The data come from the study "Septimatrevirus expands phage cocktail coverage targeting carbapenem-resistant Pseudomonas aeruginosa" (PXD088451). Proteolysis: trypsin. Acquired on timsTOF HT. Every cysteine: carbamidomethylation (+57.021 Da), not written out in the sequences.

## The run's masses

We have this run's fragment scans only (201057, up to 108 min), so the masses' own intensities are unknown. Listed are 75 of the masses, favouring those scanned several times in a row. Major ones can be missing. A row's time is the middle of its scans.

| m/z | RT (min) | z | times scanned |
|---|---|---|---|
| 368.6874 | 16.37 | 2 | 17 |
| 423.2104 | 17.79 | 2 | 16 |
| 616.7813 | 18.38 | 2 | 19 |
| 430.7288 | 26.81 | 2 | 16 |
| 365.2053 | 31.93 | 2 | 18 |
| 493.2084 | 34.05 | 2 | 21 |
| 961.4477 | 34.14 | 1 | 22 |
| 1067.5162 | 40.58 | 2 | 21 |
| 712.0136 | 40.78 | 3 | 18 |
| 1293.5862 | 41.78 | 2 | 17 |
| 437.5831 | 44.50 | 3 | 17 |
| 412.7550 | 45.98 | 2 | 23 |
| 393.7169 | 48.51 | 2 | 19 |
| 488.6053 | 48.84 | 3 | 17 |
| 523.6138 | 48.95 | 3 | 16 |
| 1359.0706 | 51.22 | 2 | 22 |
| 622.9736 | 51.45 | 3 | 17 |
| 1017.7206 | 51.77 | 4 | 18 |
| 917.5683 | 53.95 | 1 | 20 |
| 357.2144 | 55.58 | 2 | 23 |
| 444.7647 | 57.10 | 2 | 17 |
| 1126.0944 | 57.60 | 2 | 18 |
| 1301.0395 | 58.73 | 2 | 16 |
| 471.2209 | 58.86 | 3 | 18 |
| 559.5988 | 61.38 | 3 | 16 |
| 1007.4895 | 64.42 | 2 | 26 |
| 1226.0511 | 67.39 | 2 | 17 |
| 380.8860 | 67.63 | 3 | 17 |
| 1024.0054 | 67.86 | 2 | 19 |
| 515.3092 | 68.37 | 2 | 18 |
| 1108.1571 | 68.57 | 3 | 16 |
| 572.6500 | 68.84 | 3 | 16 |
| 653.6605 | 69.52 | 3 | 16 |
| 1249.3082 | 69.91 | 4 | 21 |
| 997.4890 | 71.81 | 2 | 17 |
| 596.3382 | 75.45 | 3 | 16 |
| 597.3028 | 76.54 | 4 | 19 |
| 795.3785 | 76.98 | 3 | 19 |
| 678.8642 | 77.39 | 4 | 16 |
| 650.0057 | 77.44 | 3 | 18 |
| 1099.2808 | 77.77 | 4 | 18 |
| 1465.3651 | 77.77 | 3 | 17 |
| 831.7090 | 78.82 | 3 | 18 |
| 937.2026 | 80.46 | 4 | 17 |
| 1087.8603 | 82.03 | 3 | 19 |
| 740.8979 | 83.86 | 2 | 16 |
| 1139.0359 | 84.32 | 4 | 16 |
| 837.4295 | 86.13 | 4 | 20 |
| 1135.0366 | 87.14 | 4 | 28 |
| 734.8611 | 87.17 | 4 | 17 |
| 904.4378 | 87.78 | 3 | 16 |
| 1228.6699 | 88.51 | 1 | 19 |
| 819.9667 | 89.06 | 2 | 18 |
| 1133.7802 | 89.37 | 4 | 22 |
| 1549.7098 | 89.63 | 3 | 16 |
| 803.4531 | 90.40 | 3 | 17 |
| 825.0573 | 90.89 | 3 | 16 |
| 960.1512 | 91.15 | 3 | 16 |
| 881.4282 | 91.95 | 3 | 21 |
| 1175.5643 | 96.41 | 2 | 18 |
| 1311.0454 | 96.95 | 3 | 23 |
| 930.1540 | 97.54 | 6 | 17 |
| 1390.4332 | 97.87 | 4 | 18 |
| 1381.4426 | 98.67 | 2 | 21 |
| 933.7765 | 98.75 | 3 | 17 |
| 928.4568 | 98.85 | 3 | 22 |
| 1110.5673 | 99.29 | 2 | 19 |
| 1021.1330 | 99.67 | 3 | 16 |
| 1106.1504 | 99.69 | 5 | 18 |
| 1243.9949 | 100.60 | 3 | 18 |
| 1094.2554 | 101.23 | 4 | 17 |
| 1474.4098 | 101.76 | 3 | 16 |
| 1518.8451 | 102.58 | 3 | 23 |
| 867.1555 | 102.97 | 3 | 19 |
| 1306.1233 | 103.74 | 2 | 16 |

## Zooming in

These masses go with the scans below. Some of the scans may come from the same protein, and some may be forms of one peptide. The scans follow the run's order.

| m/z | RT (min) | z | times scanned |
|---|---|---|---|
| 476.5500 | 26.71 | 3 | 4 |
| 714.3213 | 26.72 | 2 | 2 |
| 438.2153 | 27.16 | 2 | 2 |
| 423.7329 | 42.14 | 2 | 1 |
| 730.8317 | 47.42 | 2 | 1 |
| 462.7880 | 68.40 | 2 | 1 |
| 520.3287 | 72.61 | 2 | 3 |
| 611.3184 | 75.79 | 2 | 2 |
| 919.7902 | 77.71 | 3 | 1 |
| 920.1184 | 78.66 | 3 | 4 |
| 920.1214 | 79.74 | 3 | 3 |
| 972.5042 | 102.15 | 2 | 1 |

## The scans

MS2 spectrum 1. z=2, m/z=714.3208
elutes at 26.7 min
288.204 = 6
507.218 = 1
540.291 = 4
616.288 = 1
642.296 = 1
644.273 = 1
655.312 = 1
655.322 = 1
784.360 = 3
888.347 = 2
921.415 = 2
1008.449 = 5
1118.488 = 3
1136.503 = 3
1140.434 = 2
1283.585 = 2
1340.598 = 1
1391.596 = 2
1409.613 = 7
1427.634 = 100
Suggested sequence: SGFQSHEDHDLR (confidence 99%)
Matched peaks: 288.204 is y_2, 507.218 is b_5, 540.291 is y_4, 642.296 is y_10++, 644.273 is b_6, 655.312 is y_5, 784.360 is y_6, 888.347 is b_8, 921.415 is y_7, 1008.449 is y_8, 1118.488 is y_9-H2O, 1136.503 is y_9, 1140.434 is b_10, 1283.585 is y_10, 1340.598 is y_11, 1427.634 is prec

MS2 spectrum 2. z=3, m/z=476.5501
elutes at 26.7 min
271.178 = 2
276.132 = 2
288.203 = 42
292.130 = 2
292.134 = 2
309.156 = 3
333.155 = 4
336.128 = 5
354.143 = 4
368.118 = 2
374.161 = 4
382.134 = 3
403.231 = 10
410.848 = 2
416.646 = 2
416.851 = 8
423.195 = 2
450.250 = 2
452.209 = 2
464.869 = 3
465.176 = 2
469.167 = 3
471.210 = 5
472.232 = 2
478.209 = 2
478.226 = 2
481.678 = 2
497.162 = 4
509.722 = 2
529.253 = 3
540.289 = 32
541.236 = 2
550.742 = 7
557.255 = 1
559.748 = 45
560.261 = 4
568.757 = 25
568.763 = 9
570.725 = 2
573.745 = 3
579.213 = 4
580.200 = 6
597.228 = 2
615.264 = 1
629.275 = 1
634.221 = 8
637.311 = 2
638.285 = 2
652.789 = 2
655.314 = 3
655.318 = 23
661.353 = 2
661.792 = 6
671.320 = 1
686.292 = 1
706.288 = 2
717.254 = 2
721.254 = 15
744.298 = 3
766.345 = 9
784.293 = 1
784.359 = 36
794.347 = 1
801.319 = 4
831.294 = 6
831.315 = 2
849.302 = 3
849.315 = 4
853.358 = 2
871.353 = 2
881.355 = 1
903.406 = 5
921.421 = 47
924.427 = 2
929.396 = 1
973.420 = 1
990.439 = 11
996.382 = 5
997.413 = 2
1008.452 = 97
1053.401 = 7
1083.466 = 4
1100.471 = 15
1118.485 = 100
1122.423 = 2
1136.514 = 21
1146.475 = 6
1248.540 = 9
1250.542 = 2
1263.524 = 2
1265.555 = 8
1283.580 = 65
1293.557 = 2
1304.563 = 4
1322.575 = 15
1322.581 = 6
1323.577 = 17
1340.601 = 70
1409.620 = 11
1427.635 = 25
The same neutral mass as scan 1, at another charge and at about the same time. Recurring here: scan 1's y_4, y_5, y_6, y_7, y_8, y_9, y_10 and y_11.
Suggested sequence: SGFQSHEDHDLR (confidence 99%)
Matched peaks: 271.178 is y_2-NH3, 288.203 is y_2, 292.130 is b_3, 333.155 is GFQ internal, 336.128 is SHE-H2O internal, 354.143 is SHE internal, 368.118 is DHD internal, 382.134 is HED internal, 403.231 is y_3, 452.209 is y_7-H2O++, 469.167 is SHED internal, 497.162 is EDHD internal, 540.289 is y_4, 559.748 is y_9-H2O++, 568.757 is y_9++, 570.725 is b_10++, 637.311 is y_5-H2O, 638.285 is y_5-NH3, 655.314 is y_5, 661.792 is y_11-H2O++, 766.345 is y_6-H2O, 784.359 is y_6, 903.406 is y_7-H2O, 921.421 is y_7, 990.439 is y_8-H2O, 1008.452 is y_8, 1122.423 is b_10-H2O, 1136.514 is y_9, 1265.555 is y_10-H2O, 1283.580 is y_10, 1322.581 is y_11-H2O, 1323.577 is y_11-NH3, 1340.601 is y_11, 1427.635 is prec

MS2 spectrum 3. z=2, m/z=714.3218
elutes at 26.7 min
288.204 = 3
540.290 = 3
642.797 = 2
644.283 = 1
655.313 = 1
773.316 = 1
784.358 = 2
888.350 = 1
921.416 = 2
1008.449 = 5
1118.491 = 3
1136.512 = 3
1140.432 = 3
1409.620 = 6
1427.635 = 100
Same neutral mass as scan 2, in a different charge state and at about the same time. The peaks in common include that scan's y_2, y_4, y_5, y_6, y_7, y_8 and y_9.
Suggested sequence: SGFQSHEDHDLR (confidence 99%)
Matched peaks: 288.204 is y_2, 540.290 is y_4, 644.283 is b_6, 655.313 is y_5, 773.316 is b_7, 784.358 is y_6, 888.350 is b_8, 921.416 is y_7, 1008.449 is y_8, 1118.491 is y_9-H2O, 1136.512 is y_9, 1140.432 is b_10, 1427.635 is prec

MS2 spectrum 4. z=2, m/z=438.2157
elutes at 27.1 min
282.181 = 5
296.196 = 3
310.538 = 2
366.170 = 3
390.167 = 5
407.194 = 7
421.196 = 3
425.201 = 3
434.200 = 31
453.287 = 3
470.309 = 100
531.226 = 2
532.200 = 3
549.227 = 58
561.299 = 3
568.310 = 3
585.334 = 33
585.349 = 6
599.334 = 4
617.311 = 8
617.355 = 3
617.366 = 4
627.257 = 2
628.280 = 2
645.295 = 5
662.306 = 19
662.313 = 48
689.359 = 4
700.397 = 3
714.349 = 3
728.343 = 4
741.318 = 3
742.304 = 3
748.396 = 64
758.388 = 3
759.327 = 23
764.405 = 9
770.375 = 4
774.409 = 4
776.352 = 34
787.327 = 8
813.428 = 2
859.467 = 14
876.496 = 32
Suggested sequence: VNLDSDGR (confidence 98%)
Matched peaks: 425.201 is b_4-NH3, 434.200 is y_4, 531.226 is y_5-H2O, 532.200 is y_5-NH3, 549.227 is y_5, 627.257 is b_6-NH3, 645.295 is y_6-NH3, 662.313 is y_6, 759.327 is y_7-NH3, 776.352 is y_7
Another precursor seems to contribute: KYDPVVR, charge 2, m/z 438.75; its peaks: 407.194 is b_3, 470.309 is y_4, 585.334 is y_5, 748.396 is y_6

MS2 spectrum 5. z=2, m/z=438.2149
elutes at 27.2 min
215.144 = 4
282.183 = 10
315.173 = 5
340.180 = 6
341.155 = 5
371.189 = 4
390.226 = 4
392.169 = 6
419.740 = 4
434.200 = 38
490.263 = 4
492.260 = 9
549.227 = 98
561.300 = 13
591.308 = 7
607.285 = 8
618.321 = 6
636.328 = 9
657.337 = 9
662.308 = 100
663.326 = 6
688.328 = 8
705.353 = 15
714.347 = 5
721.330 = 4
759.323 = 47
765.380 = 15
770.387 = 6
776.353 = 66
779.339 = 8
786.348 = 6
The same precursor as scan 4 and at about the same time. The peaks in common include that scan's y_4, y_5, y_6 and y_7.
Suggested sequence: VNLDSDGR (confidence 98%)
Matched peaks: 434.200 is y_4, 549.227 is y_5, 662.308 is y_6, 759.323 is y_7-NH3, 776.353 is y_7

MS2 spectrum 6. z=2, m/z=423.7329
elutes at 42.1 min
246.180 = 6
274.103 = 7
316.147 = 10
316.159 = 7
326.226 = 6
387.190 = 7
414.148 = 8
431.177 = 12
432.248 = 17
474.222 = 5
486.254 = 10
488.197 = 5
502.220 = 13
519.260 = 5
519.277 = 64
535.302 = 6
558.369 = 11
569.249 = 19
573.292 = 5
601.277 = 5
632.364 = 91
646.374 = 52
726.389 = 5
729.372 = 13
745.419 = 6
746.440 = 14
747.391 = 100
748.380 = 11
Suggested sequence: VDISDAVK (confidence 99%)
Matched peaks: 246.180 is y_2, 274.103 is SDA internal, 387.190 is ISDA internal, 431.177 is DISD internal, 432.248 is y_4, 519.277 is y_5, 573.292 is a_6, 601.277 is b_6, 632.364 is y_6, 729.372 is y_7-H2O, 747.391 is y_7

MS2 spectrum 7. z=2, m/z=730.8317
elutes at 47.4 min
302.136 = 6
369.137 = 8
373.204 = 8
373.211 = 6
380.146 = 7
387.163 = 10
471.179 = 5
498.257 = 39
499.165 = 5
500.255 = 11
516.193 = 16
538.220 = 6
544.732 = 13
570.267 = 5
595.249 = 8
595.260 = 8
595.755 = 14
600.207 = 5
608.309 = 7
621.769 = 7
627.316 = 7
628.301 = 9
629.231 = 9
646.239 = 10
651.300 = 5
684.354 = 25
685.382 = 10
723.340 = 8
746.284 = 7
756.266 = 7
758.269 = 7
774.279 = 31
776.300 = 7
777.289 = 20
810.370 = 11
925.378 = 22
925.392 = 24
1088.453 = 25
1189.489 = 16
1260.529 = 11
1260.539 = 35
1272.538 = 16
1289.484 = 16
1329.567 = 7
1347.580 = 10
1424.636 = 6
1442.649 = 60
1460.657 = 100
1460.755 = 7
Suggested sequence: LSATYDSDFEAGGK (confidence 99%)
Matched peaks: 373.211 is b_4, 380.146 is TYD internal, 544.732 is y_10++, 595.249 is y_11++, 608.309 is y_6, 621.769 is y_12-H2O++, 651.300 is b_6, 723.340 is y_7, 810.370 is y_8, 925.392 is y_9, 1088.453 is y_10, 1189.489 is y_11, 1260.539 is y_12, 1329.567 is y_13-H2O, 1347.580 is y_13, 1460.657 is prec

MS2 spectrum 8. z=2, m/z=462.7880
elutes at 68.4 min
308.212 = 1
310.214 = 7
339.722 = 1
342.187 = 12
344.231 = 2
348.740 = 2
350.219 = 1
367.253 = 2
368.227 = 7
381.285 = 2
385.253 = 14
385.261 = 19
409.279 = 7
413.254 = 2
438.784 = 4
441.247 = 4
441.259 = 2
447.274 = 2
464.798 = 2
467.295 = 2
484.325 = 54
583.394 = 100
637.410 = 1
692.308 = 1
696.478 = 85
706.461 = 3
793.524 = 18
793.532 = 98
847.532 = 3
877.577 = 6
Suggested sequence: MPLVVPIR (confidence 99%)
Matched peaks: 310.214 is PLV internal, 342.187 is b_3, 348.740 is y_6++, 368.227 is y_3-NH3, 385.253 is y_3, 409.279 is PLVV internal, 441.247 is b_4, 467.295 is y_4-NH3, 484.325 is y_4, 583.394 is y_5, 696.478 is y_6, 793.532 is y_7

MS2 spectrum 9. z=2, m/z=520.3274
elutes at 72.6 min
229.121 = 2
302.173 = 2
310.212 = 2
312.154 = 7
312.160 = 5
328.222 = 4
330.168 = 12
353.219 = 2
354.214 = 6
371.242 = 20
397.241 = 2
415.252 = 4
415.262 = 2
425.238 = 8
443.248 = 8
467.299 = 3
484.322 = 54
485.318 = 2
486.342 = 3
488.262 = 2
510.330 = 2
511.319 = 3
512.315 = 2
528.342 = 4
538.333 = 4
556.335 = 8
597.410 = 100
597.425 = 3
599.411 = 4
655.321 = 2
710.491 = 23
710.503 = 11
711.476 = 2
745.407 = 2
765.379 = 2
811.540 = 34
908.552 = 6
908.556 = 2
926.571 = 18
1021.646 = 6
Suggested sequence: LDTLILPVR (confidence 99%)
Matched peaks: 229.121 is b_2, 302.173 is a_3, 310.212 is LPV internal, 312.154 is b_3-H2O, 328.222 is TLI internal, 330.168 is b_3, 354.214 is y_3-NH3, 371.242 is y_3, 425.238 is b_4-H2O, 443.248 is b_4, 467.299 is y_4-NH3, 484.322 is y_4, 511.319 is prec-H2O++, 528.342 is a_5, 538.333 is b_5-H2O, 556.335 is b_5, 597.410 is y_5, 710.491 is y_6, 811.540 is y_7, 908.556 is y_8-H2O, 926.571 is y_8

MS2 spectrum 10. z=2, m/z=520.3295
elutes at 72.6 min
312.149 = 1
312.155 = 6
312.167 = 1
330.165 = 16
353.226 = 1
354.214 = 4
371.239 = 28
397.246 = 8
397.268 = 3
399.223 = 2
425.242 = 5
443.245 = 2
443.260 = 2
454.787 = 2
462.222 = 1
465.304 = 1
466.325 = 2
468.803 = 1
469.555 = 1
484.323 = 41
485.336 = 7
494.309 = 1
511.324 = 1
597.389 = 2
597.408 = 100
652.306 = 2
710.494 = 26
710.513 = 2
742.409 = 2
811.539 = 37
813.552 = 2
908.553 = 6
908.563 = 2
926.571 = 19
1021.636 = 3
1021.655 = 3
Same precursor as scan 9 and at about the same time. The peaks in common include scan 9's b_3, b_4, y_3, y_4, y_5, y_6, y_7 and y_8.
Suggested sequence: LDTLILPVR (confidence 99%)
Matched peaks: 312.155 is b_3-H2O, 330.165 is b_3, 354.214 is y_3-NH3, 371.239 is y_3, 397.268 is y_7-H2O++, 425.242 is b_4-H2O, 443.245 is b_4, 484.323 is y_4, 511.324 is prec-H2O++, 597.408 is y_5, 710.494 is y_6, 811.539 is y_7, 908.553 is y_8-H2O, 926.571 is y_8

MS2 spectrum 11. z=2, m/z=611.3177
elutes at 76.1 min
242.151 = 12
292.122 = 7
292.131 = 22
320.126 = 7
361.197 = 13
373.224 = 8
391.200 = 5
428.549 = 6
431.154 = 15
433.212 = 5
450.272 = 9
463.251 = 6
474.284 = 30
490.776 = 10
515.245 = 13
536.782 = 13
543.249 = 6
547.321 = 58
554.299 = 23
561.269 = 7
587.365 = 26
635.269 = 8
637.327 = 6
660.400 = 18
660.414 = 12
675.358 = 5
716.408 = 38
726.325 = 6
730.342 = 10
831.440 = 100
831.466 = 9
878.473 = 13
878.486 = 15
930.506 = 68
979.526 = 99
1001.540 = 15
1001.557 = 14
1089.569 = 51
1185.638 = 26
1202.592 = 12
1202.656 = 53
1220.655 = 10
Suggested sequence: GYAVDELIWR (confidence 99%)
Matched peaks: 292.131 is b_3, 361.197 is y_2, 391.200 is b_4, 474.284 is y_3, 587.365 is y_4, 635.269 is b_6, 716.408 is y_5, 730.342 is b_7-H2O, 831.440 is y_6, 930.506 is y_7, 1001.540 is y_8

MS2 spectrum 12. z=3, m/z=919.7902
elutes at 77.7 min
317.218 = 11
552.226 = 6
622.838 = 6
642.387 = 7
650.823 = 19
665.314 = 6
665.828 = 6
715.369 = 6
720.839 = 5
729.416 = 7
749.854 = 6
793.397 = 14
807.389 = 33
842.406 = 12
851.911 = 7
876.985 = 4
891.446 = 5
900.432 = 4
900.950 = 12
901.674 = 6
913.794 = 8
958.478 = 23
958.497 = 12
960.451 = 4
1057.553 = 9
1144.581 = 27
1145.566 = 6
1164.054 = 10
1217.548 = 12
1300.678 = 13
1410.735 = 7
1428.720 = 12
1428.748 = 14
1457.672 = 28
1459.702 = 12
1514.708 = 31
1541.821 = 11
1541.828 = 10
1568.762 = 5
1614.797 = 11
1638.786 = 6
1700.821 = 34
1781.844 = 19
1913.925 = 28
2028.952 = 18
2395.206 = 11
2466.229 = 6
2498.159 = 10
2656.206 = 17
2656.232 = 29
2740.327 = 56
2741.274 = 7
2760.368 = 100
Suggested sequence: YGAADGNGHYPLLQGVSVNDSPLDGIK (confidence 99%)
Matched peaks: 317.218 is y_3, 552.226 is b_11++, 642.387 is y_6, 665.314 is b_13++, 720.839 is b_14-NH3++, 729.416 is y_7, 807.389 is b_16++, 842.406 is b_17-NH3++, 891.446 is b_18-H2O++, 900.432 is b_18++, 913.794 is prec-H2O+++, 958.478 is y_9, 1057.553 is y_10, 1144.581 is y_11, 1300.678 is y_13, 1410.735 is y_14-H2O, 1428.720 is y_14, 1457.672 is b_14, 1514.708 is b_15, 1541.821 is y_15, 1700.821 is b_17, 1781.844 is b_18-H2O, 1913.925 is b_19, 2028.952 is b_20, 2395.206 is y_23, 2466.229 is y_24, 2498.159 is b_25

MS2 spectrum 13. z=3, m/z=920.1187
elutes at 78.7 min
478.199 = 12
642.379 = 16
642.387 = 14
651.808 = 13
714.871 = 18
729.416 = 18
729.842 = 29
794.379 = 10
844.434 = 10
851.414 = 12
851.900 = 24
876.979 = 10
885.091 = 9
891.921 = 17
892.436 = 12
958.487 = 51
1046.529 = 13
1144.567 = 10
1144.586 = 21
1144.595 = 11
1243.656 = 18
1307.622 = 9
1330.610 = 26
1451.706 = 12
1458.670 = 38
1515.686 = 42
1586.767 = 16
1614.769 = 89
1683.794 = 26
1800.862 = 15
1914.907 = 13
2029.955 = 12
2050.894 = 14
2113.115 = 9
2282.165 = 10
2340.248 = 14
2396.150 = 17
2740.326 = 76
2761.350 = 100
Relative to scan 12, this peptide measures about 0.99 Da heavier. Recurring here: that scan's y_6, y_7, y_9 and y_11. Moved by the same mass: scan 12's b_14 to 1458.670, b_15 to 1515.686, b_19 to 1914.907, b_20 to 2029.955, y_23 to 2396.150.
Suggested sequence: YGAADGN[Deamidated]GHYPLLQGVSVNDSPLDGIK (confidence 90%)
Matched peaks: 478.199 is b_5, 642.379 is y_6, 714.871 is y_14++, 729.416 is y_7, 729.842 is b_14++, 844.434 is y_8, 851.414 is b_17++, 891.921 is b_18-H2O++, 958.487 is y_9, 1046.529 is y_20-NH3++, 1144.586 is y_11, 1243.656 is y_12, 1330.610 is b_13, 1458.670 is b_14, 1515.686 is b_15, 1586.767 is a_16, 1614.769 is b_16, 1683.794 is b_17-H2O, 1800.862 is b_18, 1914.907 is b_19, 2029.955 is b_20, 2396.150 is y_23

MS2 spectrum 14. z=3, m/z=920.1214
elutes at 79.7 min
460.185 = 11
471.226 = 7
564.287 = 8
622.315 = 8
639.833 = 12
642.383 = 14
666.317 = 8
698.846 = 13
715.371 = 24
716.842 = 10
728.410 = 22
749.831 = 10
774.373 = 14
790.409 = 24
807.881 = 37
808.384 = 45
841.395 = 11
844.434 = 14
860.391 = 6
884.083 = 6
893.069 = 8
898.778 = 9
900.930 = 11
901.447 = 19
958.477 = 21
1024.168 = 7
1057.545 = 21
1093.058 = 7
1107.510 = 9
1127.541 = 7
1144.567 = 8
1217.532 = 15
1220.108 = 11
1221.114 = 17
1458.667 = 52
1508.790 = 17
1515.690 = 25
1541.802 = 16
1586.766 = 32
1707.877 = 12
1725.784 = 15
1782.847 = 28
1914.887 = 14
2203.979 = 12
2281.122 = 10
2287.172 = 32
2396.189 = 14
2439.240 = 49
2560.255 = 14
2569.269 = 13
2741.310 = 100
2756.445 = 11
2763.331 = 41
The same precursor as scan 13. Recurring here: that scan's b_14, b_15, b_19, y_6, y_8, y_9, y_11 and y_23.
Suggested sequence: YGAADGN[Deamidated]GHYPLLQGVSVNDSPLDGIK (confidence 80%)
Matched peaks: 460.185 is b_5-H2O, 471.226 is y_9-NH3++, 564.287 is y_11-NH3++, 642.383 is y_6, 749.831 is b_15-NH3++, 807.881 is b_16++, 808.384 is b_16++ iso1, 844.434 is y_8, 900.930 is b_18++, 958.477 is y_9, 1057.545 is y_10, 1107.510 is b_22++, 1127.541 is y_11-NH3, 1144.567 is y_11, 1217.532 is b_12, 1458.667 is b_14, 1515.690 is b_15, 1541.802 is y_15, 1782.847 is b_18-H2O, 1914.887 is b_19, 2281.122 is y_22, 2396.189 is y_23

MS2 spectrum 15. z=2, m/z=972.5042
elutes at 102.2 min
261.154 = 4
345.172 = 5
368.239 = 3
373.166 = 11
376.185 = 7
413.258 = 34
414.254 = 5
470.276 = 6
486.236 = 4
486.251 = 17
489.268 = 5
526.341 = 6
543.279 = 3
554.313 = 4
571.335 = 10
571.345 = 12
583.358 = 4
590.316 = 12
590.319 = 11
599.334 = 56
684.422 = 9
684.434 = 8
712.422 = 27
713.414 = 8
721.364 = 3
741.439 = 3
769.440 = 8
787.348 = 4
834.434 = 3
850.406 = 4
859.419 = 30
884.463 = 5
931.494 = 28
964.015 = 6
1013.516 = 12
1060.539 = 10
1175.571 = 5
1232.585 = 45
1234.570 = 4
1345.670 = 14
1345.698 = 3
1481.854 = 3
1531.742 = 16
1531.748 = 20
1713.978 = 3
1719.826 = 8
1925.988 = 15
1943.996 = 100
Suggested sequence: LIWWLGDEPLMTIDGGK (confidence 99%)
Matched peaks: 261.154 is y_3, 345.172 is WW-CO internal, 373.166 is WW internal, 376.185 is y_4, 413.258 is b_3, 486.251 is IWW internal, 489.268 is y_5, 571.345 is a_4, 590.316 is y_6, 599.334 is b_4, 684.422 is a_5, 712.422 is b_5, 721.364 is y_7, 769.440 is b_6, 834.434 is y_8, 850.406 is y_15-H2O++, 859.419 is y_15++, 884.463 is b_7, 931.494 is y_9, 1013.516 is b_8, 1060.539 is y_10, 1175.571 is y_11, 1232.585 is y_12, 1345.670 is y_13, 1531.748 is y_14, 1943.996 is prec

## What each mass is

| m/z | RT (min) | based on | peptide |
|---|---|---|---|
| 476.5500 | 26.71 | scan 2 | SGFQSHEDHDLR |
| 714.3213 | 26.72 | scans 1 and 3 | SGFQSHEDHDLR |
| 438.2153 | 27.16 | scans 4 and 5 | VNLDSDGR |
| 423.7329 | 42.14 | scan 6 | VDISDAVK |
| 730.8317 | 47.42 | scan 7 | LSATYDSDFEAGGK |
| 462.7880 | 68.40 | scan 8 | MPLVVPIR |
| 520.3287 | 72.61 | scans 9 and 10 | LDTLILPVR |
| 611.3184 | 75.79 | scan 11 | GYAVDELIWR |
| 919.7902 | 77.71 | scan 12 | YGAADGNGHYPLLQGVSVNDSPLDGIK |
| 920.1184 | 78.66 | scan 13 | YGAADGN[Deamidated]GHYPLLQGVSVNDSPLDGIK |
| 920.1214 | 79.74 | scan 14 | YGAADGN[Deamidated]GHYPLLQGVSVNDSPLDGIK (uncertain) |
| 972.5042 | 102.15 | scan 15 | LIWWLGDEPLMTIDGGK |